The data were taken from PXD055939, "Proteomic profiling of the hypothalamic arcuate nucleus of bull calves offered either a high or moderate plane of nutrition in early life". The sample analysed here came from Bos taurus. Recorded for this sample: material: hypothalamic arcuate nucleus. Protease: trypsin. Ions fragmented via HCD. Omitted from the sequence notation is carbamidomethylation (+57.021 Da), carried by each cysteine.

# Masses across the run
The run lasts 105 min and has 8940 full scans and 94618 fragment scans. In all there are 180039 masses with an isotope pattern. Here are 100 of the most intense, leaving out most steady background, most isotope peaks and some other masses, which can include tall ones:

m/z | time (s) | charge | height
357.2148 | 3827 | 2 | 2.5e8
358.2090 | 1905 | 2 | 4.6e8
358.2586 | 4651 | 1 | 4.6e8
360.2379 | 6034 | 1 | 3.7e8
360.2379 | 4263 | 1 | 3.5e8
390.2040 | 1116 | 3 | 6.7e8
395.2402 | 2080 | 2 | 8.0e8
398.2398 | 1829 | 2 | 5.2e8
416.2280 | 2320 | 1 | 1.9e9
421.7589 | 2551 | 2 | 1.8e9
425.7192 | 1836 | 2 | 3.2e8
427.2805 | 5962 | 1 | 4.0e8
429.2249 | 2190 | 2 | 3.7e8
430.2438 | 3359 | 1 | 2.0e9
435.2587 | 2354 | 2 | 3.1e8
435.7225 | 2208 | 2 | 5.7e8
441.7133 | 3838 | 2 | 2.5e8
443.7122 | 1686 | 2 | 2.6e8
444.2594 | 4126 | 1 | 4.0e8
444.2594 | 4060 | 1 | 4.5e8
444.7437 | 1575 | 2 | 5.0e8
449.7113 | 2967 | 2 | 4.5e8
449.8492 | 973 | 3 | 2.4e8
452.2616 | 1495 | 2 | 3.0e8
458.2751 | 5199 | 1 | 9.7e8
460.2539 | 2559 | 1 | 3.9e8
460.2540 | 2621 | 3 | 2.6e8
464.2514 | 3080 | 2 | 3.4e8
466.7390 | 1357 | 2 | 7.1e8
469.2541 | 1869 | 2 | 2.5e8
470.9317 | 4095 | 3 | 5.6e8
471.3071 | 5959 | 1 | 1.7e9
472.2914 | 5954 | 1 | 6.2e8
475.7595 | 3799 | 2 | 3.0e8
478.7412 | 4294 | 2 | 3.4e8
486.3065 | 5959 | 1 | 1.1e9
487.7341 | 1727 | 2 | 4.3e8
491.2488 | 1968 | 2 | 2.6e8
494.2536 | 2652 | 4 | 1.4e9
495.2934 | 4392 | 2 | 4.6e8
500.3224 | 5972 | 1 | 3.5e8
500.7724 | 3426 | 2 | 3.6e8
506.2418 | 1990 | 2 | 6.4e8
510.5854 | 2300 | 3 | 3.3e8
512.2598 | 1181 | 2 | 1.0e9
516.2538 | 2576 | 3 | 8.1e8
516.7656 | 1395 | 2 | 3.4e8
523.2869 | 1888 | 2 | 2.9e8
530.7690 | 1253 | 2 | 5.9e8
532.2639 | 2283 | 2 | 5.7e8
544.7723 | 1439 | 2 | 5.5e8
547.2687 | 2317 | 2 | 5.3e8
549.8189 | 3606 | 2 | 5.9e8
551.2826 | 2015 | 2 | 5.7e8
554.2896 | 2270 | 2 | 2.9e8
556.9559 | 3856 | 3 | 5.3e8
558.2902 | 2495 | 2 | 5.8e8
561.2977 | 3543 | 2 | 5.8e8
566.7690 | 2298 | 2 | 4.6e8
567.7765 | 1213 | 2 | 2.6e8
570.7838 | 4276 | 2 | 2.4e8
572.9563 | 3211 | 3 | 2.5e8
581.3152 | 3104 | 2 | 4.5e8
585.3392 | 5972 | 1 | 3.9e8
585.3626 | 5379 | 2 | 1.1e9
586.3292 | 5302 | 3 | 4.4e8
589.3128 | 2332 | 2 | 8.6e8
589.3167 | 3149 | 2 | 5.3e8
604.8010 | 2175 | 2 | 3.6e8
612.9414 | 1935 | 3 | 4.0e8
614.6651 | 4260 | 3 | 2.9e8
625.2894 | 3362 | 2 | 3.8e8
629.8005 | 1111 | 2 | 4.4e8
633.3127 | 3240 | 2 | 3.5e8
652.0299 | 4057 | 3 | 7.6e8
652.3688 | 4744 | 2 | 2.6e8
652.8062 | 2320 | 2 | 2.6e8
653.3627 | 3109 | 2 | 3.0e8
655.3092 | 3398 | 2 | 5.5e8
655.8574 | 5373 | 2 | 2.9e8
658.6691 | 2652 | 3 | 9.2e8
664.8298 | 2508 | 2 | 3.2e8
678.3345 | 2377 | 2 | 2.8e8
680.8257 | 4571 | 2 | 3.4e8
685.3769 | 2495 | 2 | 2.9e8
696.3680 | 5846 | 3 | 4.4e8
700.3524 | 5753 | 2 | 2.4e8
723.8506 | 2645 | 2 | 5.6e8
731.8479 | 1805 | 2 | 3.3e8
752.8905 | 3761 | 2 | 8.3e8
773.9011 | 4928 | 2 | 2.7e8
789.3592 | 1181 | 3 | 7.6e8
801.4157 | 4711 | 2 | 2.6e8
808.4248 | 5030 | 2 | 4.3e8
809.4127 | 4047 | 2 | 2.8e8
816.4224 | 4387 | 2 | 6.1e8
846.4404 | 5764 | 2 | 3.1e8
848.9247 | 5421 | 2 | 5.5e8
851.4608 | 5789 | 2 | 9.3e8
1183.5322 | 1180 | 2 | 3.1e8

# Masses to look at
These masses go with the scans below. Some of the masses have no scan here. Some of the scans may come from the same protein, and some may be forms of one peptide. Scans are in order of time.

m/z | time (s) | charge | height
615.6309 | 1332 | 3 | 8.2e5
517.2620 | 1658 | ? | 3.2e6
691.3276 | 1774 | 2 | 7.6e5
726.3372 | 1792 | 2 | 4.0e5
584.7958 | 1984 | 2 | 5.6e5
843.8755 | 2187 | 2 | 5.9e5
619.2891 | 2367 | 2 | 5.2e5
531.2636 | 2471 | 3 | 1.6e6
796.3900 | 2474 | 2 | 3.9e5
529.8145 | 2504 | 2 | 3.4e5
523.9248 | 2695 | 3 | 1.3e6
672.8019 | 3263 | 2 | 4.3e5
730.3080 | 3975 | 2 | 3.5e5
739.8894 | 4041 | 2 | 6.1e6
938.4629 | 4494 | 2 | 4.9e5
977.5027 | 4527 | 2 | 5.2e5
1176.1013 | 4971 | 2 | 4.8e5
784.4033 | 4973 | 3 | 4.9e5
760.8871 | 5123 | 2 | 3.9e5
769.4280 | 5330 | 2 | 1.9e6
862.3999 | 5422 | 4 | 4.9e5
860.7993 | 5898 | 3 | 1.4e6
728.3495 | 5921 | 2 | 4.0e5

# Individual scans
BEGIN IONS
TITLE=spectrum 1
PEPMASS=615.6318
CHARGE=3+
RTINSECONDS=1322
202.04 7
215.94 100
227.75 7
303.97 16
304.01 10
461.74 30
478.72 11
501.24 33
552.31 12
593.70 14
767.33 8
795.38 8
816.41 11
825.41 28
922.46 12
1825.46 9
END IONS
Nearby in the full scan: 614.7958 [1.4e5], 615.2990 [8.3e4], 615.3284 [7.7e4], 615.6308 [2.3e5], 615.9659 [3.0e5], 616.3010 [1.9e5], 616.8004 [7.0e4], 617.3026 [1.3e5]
Best candidate: no peptide assigned

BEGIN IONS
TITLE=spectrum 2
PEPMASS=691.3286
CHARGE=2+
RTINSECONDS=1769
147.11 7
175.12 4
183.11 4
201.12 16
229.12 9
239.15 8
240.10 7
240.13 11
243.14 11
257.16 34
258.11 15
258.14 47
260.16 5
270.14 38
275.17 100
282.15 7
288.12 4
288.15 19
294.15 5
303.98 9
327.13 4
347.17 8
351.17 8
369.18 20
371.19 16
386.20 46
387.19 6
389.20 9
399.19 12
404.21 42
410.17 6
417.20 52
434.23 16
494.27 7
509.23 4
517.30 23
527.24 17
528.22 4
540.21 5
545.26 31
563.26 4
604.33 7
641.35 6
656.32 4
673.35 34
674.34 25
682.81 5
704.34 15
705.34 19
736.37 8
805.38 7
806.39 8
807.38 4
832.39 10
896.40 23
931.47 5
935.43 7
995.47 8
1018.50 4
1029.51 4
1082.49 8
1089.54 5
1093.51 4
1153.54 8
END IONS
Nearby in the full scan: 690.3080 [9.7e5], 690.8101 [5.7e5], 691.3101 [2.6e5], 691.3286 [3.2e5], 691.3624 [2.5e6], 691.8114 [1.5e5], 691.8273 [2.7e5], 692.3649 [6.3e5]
Best candidate: EVASVCNQSLM(ox)K
Confidence in the match: 0.90
Could also be: nothing close
Source protein: Protein VAC14 homolog (VAC14, A2VE70)
Labelled peaks:
mz,ion
147.11,y1
201.12,a2
229.12,b2
282.15,b3-H2O
294.15,y2
369.18,b4-H2O
387.19,b4
494.27,y4
682.81,p-NH3++
736.37,y6
832.39,y7-CH4SO
896.40,y7
931.47,y8-CH4SO
995.47,y8
1018.50,y9-CH4SO
1082.49,y9
1089.54,y10-CH4SO
1153.54,y10
Another precursor seems to contribute: EGTGTETPM(ox)IGDR, 2+, precursor 690.31. Ions: y1 175.12, b3 288.12, y3 347.17, y6 704.34, y7 805.38

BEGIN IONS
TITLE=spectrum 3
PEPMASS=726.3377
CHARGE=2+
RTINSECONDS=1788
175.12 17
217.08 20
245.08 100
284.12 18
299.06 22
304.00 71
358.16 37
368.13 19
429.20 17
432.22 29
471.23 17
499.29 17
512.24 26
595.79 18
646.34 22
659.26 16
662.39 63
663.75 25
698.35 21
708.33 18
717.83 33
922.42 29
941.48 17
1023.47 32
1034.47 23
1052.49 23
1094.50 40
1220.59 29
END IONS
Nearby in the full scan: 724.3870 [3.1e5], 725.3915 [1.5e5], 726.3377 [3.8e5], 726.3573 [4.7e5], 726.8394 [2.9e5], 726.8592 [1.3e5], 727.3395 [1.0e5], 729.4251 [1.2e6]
Best candidate: DEIATM(ox)ETINNGK
Confidence in the match: 0.99
Could also be: nothing close
Source protein: 4-trimethylaminobutyraldehyde dehydrogenase (ALDH9A1, Q2KJH9)
Labelled peaks:
mz,ion
217.08,a2
245.08,b2
358.16,b3
429.20,b4
432.22,y4
512.24,y9++
595.79,y11-NH3++
646.34,y6
659.26,b6-H2O
717.83,p-NH3++
922.42,y8
1023.47,y9
1094.50,y10

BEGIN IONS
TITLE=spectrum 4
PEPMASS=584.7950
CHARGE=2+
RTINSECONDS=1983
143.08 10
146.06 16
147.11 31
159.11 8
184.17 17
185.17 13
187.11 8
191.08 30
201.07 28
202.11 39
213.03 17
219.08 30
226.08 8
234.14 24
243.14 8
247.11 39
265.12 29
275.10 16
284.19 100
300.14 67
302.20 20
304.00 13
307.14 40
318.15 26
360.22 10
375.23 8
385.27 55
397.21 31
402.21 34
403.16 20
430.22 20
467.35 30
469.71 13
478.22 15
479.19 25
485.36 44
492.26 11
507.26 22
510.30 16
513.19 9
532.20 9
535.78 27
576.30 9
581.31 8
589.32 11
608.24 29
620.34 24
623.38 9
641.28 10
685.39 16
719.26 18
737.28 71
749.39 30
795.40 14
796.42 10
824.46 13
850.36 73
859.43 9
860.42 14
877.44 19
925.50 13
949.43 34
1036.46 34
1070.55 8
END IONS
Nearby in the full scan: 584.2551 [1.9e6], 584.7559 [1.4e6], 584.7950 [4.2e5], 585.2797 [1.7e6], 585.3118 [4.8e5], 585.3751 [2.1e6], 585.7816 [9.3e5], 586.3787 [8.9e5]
Best candidate: ENTSNIIYSK
Confidence in the match: 0.90
Could also be: nothing close
Source protein: Golgin subfamily A member 5 (GOLGA5, A5D7A5)
Labelled peaks:
mz,ion
147.11,y1
226.08,b2-H2O
234.14,y2
397.21,y3
510.30,y4
623.38,y5
641.28,b6-H2O
824.46,y7
925.50,y8
Another precursor seems to contribute: MSVIEEGDCK, 2+, precursor 584.25. Ions: b2 219.08, y2 307.14, b3 318.15, y4 479.19, y5 608.24, y6 737.28, y7 850.36, y8 949.43, y9 1036.46

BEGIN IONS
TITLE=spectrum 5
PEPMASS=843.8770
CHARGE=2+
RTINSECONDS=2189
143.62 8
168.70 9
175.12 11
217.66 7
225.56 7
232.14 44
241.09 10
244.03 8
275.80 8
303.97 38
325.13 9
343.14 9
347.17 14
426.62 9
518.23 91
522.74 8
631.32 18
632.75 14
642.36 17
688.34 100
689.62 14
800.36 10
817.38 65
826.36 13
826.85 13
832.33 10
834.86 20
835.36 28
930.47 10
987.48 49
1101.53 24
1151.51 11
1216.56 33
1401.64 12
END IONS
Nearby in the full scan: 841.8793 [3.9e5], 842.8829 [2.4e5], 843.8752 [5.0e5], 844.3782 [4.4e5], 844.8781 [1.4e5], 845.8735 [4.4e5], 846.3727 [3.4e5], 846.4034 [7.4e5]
Best candidate: GGGGGGQDNGLEGLGNDGR
Confidence in the match: 0.99
Could also be: nothing close
Source protein: U1 small nuclear ribonucleoprotein 70 kDa (SNRNP70, Q1RMR2)
Labelled peaks:
mz,ion
175.12,y1
232.14,y2
325.13,b6-H2O
343.14,b6
347.17,y3
518.23,y5
631.32,y6
688.34,y7
800.36,y8-NH3
817.38,y8
834.86,p-H2O++
835.36,p-NH3++
930.47,y9
987.48,y10
1101.53,y11
1151.51,b14-H2O
1216.56,y12
1401.64,y14

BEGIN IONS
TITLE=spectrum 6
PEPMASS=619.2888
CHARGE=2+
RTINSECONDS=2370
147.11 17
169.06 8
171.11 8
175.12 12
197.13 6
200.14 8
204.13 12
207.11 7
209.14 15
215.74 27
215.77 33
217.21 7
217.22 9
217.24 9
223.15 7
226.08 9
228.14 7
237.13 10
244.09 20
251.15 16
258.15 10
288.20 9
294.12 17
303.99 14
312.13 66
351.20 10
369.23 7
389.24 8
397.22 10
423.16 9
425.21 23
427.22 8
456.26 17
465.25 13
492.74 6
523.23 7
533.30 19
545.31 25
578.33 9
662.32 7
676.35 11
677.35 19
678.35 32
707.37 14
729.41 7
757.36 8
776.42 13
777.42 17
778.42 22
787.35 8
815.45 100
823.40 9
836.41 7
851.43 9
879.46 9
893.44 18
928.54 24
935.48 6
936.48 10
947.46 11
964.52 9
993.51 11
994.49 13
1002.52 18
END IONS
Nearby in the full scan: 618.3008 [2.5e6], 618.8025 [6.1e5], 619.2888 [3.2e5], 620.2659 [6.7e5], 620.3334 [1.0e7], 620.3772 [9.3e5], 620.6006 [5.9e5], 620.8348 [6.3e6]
Best candidate: ENTGEEINFGK
Confidence in the match: 0.90
Could also be: nothing close
Source protein: Double-strand break repair protein (MRE11, A0AAA9TNG2)
Labelled peaks:
mz,ion
147.11,y1
204.13,y2
226.08,b2-H2O
244.09,b2
351.20,y3
465.25,y4
578.33,y5
707.37,y6
836.41,y7
893.44,y8
994.49,y9

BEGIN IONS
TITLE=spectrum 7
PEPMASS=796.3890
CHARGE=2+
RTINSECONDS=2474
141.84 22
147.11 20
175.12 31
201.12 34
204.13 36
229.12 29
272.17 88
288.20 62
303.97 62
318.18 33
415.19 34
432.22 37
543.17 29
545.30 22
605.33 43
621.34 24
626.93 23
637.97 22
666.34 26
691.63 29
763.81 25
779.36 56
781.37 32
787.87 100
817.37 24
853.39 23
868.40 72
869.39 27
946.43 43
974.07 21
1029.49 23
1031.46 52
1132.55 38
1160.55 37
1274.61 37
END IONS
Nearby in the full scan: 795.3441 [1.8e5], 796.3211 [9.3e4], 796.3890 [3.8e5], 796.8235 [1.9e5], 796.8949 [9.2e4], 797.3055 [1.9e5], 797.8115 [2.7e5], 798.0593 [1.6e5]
Best candidate: RDEIATMETINNGK
Confidence in the match: 0.90
Could also be: nothing close
Source protein: 4-trimethylaminobutyraldehyde dehydrogenase (ALDH9A1, Q2KJH9)
Labelled peaks:
mz,ion
147.11,y1
204.13,y2
318.18,y3
415.19,y4-NH3
432.22,y4
545.30,y5
787.87,p-NH3++
946.43,b8
1160.55,b10
1274.61,b11

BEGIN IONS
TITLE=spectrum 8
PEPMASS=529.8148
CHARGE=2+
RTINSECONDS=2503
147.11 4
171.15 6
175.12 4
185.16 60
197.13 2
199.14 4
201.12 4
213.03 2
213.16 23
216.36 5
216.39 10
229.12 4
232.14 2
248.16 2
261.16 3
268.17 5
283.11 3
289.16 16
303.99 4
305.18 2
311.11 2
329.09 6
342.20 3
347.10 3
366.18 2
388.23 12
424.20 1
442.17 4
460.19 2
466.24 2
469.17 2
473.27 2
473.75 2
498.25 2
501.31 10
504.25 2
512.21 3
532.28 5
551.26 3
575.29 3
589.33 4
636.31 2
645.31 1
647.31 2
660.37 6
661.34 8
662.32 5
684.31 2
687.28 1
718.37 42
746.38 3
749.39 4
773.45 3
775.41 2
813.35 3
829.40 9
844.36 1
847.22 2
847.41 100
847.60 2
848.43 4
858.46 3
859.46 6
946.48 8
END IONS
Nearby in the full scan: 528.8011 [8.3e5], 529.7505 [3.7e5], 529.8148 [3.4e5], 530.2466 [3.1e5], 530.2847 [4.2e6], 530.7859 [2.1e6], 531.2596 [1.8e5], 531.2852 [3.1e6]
Best candidate: ATILAGTANVK
Confidence in the match: 0.55
Could also be: nothing close
Source protein: Golgin subfamily A member 5 (GOLGA5, A5D7A5), if the peptide is right
Labelled peaks:
mz,ion
147.11,y1
268.17,b3-H2O
589.33,y6
660.37,y7
773.45,y8

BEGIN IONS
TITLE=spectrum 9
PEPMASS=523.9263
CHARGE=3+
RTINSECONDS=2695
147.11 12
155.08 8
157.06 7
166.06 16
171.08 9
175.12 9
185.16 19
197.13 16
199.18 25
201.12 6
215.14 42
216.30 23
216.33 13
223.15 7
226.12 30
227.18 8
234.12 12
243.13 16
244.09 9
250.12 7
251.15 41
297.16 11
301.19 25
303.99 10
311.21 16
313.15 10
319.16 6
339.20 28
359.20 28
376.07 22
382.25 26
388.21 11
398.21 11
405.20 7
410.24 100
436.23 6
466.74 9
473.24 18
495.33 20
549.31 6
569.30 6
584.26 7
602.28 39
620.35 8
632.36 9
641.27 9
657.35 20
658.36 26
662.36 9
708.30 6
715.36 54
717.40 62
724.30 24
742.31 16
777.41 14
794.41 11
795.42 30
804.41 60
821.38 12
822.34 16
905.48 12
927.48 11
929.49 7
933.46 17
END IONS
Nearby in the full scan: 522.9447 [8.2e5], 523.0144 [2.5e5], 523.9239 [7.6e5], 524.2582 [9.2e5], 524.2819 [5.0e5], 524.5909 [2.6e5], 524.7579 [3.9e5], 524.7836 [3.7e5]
Best candidate: IHCTQ(deam)TLLEGDGPK
Confidence in the match: 0.98
Could also be: nothing close
Source protein: Cellular retinoic acid-binding protein 1 (CRABP1, P62964)
Labelled peaks:
mz,ion
147.11,y1
223.15,a2
251.15,b2
301.19,y3
473.24,y5
584.26,y6-H2O
602.28,y6
641.27,b5
715.36,y7
724.30,b6-H2O
929.49,y9

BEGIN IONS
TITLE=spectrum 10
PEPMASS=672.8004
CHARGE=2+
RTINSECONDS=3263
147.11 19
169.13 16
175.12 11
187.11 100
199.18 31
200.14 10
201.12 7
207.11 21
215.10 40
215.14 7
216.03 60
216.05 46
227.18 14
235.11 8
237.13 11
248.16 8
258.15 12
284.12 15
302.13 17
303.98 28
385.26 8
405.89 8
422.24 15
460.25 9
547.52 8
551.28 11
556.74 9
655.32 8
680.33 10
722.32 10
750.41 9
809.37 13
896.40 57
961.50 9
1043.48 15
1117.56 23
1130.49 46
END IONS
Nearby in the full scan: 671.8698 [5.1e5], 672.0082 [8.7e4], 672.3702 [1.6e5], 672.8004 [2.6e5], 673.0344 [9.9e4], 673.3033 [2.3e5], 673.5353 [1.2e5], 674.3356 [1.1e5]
Best candidate: DVSFSEEEFQK
Confidence in the match: 0.99
Could also be: nothing close
Source protein: RILP-like protein 1 (RILPL1, Q17QG3)
Labelled peaks:
mz,ion
147.11,y1
187.11,a2
207.11,SF-CO internal
215.10,b2
235.11,SF internal
258.15,y2-NH3
284.12,b3-H2O
302.13,b3
422.24,y3
551.28,y4
556.74,y9-H2O++
680.33,y5
809.37,y6
896.40,y7
1043.48,y8
1130.49,y9

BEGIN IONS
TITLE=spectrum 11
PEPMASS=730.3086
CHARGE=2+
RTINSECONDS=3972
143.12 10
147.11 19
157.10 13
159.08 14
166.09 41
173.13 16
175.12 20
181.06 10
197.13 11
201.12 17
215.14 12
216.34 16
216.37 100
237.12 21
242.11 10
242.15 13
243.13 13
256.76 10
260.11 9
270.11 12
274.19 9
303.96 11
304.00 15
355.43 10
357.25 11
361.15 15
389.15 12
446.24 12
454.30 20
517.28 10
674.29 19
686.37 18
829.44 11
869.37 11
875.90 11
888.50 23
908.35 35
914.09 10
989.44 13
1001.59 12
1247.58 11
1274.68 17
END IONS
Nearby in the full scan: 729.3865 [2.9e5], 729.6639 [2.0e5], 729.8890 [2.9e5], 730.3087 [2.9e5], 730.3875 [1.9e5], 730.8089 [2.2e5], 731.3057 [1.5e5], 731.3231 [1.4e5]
Best candidate: TVCVEM(ox)GDVESAF
Confidence in the match: 0.80
Could also be: nothing close
Source protein: 4-trimethylaminobutyraldehyde dehydrogenase (ALDH9A1, Q2KJH9), if the peptide is right
Labelled peaks:
mz,ion
166.09,y1
173.13,a2
201.12,b2
237.12,y2
361.15,b3
389.15,CVE internal
908.35,b8

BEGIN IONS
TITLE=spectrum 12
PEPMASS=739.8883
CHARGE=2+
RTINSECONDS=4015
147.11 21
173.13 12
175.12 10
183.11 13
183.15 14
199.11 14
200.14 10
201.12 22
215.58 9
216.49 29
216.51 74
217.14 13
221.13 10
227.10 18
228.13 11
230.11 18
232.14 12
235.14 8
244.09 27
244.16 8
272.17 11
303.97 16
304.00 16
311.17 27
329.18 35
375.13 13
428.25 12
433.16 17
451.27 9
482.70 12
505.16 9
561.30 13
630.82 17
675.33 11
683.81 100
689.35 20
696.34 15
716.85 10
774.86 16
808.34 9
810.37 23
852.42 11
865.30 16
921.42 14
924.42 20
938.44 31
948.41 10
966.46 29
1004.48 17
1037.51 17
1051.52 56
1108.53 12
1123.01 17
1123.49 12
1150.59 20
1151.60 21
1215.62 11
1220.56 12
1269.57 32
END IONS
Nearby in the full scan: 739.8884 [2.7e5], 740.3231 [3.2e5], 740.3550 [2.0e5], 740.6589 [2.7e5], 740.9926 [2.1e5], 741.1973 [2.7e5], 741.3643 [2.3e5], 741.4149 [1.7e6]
Best candidate: VTQVIQNFCLEK
Confidence in the match: 0.99
Could also be: nothing close
Source protein: Double-strand break repair protein (MRE11, A0AAA9TNG2)
Labelled peaks:
mz,ion
147.11,y1
173.13,a2
183.11,b2-H2O
201.12,b2
311.17,b3-H2O
329.18,b3
428.25,b4
630.82,y10-H2O++
696.34,y5
810.37,y6
921.42,y7-NH3
938.44,y7
1051.52,y8
1150.59,y9
1151.60,y9 M+1

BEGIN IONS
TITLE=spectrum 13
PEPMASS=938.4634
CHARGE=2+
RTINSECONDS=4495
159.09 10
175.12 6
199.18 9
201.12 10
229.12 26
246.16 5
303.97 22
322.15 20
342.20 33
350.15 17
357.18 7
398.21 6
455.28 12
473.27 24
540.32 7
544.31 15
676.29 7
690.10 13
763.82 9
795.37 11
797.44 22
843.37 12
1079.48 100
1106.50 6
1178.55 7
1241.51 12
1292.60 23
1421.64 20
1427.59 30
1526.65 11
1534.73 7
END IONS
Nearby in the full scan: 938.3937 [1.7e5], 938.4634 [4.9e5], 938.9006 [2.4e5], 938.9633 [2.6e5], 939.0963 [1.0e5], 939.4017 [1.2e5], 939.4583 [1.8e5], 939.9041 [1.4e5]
Best candidate: DLLIENVPYCDAPTQK
Confidence in the match: 0.99
Could also be: nothing close
Source protein: Complex III assembly factor LYRM7 (LYRM7, Q2M2S9)
Labelled peaks:
mz,ion
201.12,a2
229.12,b2
342.20,b3
357.18,IEN internal
398.21,APTQ internal
455.28,b4
473.27,y4
544.31,y5
797.44,b7
1079.48,y9
1178.55,y10
1292.60,y11
1421.64,y12
1534.73,y13

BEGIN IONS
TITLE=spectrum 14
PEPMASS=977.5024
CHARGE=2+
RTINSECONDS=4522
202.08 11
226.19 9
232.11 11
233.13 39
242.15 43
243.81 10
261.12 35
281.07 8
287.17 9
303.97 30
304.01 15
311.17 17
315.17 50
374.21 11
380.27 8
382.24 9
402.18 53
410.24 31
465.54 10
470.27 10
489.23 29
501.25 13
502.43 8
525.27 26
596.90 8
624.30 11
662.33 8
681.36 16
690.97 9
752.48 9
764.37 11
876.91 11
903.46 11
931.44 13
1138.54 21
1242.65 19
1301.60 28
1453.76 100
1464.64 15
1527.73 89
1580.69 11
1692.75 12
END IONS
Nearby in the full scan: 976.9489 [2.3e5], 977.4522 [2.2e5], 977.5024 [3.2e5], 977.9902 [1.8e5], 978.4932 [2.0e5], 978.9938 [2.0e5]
Best candidate: LQCVPNPELLQTEDGLK
Confidence in the match: 0.90
Could also be: nothing close
Source protein: Protein VAC14 homolog (VAC14, A2VE70)
Labelled peaks:
mz,ion
242.15,b2
311.17,VPN internal
402.18,b3
501.25,b4
662.33,y6
1242.65,y11
1453.76,y13

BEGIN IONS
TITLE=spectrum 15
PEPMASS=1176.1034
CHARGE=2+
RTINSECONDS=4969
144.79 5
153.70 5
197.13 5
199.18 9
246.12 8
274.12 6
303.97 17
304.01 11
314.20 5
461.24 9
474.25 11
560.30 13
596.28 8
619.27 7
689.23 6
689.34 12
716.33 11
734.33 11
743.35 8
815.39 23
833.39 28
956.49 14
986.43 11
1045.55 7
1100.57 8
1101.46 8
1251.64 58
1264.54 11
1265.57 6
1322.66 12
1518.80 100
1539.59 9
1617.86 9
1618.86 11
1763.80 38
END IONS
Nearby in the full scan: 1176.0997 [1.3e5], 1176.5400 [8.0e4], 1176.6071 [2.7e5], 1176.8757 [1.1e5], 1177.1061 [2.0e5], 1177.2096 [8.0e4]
Best candidate: GSEPVTYVPVAPPTPAWQPETK
Confidence in the match: 0.90
Could also be: nothing close
Source protein: La ribonucleoprotein 1, translational regulator (LARP1, A0AAA9S8H0)
Labelled peaks:
mz,ion
197.13,PV internal
461.24,PVTY internal
474.25,y4
560.30,PVTYV internal
716.33,b7-H2O
734.33,b7
815.39,b8-H2O
833.39,b8
956.49,y8
1100.57,b11
1251.64,y11
1322.66,y12
1518.80,y14
1617.86,y15
1618.86,y15 M+1

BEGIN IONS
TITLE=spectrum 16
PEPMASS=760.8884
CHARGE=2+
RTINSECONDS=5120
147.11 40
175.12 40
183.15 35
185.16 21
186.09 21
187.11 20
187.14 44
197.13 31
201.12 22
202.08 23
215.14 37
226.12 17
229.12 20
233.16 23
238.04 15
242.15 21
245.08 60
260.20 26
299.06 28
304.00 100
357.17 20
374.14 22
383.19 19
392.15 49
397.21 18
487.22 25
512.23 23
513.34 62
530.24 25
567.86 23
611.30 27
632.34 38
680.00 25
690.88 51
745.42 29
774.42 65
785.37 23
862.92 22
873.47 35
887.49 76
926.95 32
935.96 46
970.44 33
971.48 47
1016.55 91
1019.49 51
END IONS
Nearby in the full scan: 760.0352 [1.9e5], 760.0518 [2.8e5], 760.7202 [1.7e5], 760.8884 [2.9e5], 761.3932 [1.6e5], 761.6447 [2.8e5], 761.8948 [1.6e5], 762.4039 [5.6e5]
Best candidate: EDFIELCTPGVIK
Confidence in the match: 0.99
Could also be: nothing close
Source protein: Glucocorticoid receptor (NR3C1, A0A3Q1M7I4)
Labelled peaks:
mz,ion
147.11,y1
245.08,b2
260.20,y2
374.14,b3-H2O
392.15,b3
487.22,b4-H2O
513.34,y5
774.42,y7
887.49,y8
1016.55,y9

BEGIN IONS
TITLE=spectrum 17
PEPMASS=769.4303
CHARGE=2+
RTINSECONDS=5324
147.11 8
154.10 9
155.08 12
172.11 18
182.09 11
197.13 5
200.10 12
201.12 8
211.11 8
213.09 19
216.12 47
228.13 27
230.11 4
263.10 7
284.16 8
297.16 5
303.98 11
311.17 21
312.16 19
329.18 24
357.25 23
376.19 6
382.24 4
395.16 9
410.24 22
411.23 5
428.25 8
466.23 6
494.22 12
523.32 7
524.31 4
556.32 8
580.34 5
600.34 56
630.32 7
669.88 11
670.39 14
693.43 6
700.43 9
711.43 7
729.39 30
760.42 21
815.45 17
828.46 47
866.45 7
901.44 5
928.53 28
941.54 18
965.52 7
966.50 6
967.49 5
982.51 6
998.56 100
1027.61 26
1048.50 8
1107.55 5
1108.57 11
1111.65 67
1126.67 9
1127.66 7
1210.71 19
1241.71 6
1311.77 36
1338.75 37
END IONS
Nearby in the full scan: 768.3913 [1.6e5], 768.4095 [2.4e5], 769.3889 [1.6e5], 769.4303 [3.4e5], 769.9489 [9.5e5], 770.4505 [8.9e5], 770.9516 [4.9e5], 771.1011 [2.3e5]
Best candidate: QAPDVVLDTLEPLK
Confidence in the match: 0.99
Could also be: nothing close
Source protein: SLIT-ROBO Rho GTPase-activating protein 3 (SRGAP3, F1MJI3)
Labelled peaks:
mz,ion
147.11,y1
172.11,a2
182.09,b2-H2O
200.10,b2
297.16,b3
312.16,PDV internal
357.25,y3
395.16,b4-NH3
411.23,PDVV internal
494.22,b5-NH3
524.31,PDVVL internal
669.88,y12++
700.43,y6
760.42,p-H2O++
815.45,y7
928.53,y8
1027.61,y9
1126.67,y10
1241.71,y11
1338.75,y12
Another precursor seems to contribute: VQTVLGLVEPGTLGR, 2+, precursor 769.95. Ions: b2 228.13, b3 329.18, b4 428.25, y6 600.34, y7 729.39, y8 828.46, y9 941.54, y10 998.56, y11 1111.65, y12 1210.71, y13 1311.77

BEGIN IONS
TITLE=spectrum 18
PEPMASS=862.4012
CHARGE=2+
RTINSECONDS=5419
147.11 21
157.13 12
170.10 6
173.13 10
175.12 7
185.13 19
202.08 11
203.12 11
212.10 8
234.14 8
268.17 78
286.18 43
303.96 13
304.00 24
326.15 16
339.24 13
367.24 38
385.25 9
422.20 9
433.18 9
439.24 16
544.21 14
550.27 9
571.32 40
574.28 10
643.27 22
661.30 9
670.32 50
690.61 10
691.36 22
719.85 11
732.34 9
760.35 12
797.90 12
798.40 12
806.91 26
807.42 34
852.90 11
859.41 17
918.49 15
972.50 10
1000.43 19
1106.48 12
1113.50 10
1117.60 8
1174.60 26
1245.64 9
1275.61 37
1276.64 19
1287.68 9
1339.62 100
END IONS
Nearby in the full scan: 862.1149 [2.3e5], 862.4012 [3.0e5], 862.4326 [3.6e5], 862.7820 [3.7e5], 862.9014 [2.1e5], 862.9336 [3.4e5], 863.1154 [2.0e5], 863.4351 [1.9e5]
Best candidate: not identified

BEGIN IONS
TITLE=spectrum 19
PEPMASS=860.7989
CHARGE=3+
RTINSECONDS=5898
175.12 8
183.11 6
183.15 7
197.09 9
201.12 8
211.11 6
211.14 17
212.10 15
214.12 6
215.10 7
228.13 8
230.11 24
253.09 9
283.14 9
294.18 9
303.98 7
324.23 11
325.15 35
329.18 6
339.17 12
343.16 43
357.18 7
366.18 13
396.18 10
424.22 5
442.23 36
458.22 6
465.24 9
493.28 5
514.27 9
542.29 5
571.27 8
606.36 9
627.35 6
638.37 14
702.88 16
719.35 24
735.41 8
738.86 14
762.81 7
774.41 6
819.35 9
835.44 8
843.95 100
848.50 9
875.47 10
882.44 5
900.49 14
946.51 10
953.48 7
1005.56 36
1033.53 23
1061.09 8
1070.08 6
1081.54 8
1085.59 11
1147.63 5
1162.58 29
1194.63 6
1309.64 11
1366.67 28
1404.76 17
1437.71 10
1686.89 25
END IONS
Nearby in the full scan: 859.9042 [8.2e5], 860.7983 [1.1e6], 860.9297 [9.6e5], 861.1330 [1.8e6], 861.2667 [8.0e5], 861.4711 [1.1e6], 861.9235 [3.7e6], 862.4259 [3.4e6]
Best candidate: (ac)-ATQVEPLLPGGAPLLQAEDHGGLVR
Confidence in the match: 0.99
Could also be: nothing close
Source protein: La ribonucleoprotein 1, translational regulator (LARP1, A0AAA9S8H0)
Labelled peaks:
mz,ion
175.12,y1
183.15,PL-CO internal
197.09,b2-H2O
211.14,PL internal
212.10,PGG internal
215.10,b2
228.13,QV internal
230.11,TQ internal
253.09,DH internal
283.14,PGGA internal
324.23,PLL internal
325.15,b3-H2O
329.18,TQV internal
339.17,QVE-H2O internal
343.16,b3
357.18,QVE internal
424.22,b4-H2O
442.23,b4
458.22,TQVE internal
493.28,PGGAPL internal
571.27,b5
638.37,y6
702.88,y13++
835.44,y17-NH3++
843.95,y17++
882.44,y8
900.49,y18++
953.48,y9
1005.56,y20++
1061.09,y21-H2O++
1070.08,y21++
1081.54,y10
1194.63,y11
1404.76,y13
1686.89,y17

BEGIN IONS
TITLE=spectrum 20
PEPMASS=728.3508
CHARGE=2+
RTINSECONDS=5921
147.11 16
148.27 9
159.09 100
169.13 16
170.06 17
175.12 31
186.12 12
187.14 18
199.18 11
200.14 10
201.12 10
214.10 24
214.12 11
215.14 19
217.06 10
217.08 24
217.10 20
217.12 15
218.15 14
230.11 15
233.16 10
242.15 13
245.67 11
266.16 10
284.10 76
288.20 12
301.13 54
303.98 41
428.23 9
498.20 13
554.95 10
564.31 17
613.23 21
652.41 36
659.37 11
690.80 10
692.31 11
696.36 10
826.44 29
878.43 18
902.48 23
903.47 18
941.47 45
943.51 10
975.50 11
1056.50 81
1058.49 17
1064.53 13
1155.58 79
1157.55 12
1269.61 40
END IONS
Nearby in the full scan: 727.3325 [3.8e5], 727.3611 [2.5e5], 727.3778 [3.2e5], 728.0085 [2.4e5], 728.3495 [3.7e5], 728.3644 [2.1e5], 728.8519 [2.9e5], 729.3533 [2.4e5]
Best candidate: WNVDDVYEFIR
Confidence in the match: 0.99
Could also be: nothing close
Source protein: Polyhomeotic homolog 2 (PHC2, E1BFG7)
Labelled peaks:
mz,ion
159.09,imm(W)
175.12,y1
186.12,NV-CO internal
214.12,NV internal
284.10,b2-NH3
288.20,y2
301.13,b2
498.20,b4-NH3
564.31,y4
613.23,b5-NH3
826.44,y6
941.47,y7
1056.50,y8
1155.58,y9
1269.61,y10

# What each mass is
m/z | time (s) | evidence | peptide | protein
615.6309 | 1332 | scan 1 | unassigned | -
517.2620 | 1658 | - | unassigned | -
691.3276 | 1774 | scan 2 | EVASVCNQSLM(ox)K | VAC14
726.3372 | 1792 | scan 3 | DEIATM(ox)ETINNGK | ALDH9A1
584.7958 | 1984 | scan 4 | ENTSNIIYSK | GOLGA5
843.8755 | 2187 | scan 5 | GGGGGGQDNGLEGLGNDGR | SNRNP70
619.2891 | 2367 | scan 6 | ENTGEEINFGK | MRE11
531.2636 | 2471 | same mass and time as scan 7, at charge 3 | RDEIATMETINNGK | ALDH9A1
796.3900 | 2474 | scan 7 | RDEIATMETINNGK | ALDH9A1
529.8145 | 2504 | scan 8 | ATILAGTANVK (uncertain) | GOLGA5, if the peptide is right
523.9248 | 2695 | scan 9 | IHCTQ(deam)TLLEGDGPK | CRABP1
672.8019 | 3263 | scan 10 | DVSFSEEEFQK | RILPL1
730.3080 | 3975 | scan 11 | TVCVEM(ox)GDVESAF (uncertain) | ALDH9A1, if the peptide is right
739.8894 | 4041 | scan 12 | VTQVIQNFCLEK | MRE11
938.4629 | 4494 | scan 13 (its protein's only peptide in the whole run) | DLLIENVPYCDAPTQK | LYRM7 (rests on one peptide)
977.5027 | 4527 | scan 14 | LQCVPNPELLQTEDGLK | VAC14
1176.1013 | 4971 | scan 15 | GSEPVTYVPVAPPTPAWQPETK | LARP1
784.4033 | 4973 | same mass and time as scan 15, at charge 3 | GSEPVTYVPVAPPTPAWQPETK | LARP1
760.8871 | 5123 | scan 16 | EDFIELCTPGVIK | NR3C1
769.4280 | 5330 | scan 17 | QAPDVVLDTLEPLK | SRGAP3
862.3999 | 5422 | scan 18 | unassigned | -
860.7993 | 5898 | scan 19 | (ac)-ATQVEPLLPGGAPLLQAEDHGGLVR | LARP1
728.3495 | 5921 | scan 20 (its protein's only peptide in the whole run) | WNVDDVYEFIR | PHC2 (rests on one peptide)

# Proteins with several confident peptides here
- Scans 2 and 14: 2 peptides of Protein VAC14 homolog (VAC14, A2VE70). These scans cover residues 319-330 and 718-734 of its 783 residues.
- Scans 3 and 7: 2 peptides of 4-trimethylaminobutyraldehyde dehydrogenase (ALDH9A1, Q2KJH9). These scans cover residues 88-101 of its 494 residues. Scan 11 may belong here too.
- Scans 6 and 12: 2 peptides of Double-strand break repair protein (MRE11, A0AAA9TNG2). These scans cover residues 328-339 and 432-442 of its 734 residues.
- Scans 15 and 19: 2 peptides of La ribonucleoprotein 1, translational regulator (LARP1, A0AAA9S8H0). These scans cover residues 2-26 and 320-341 of its 1126 residues.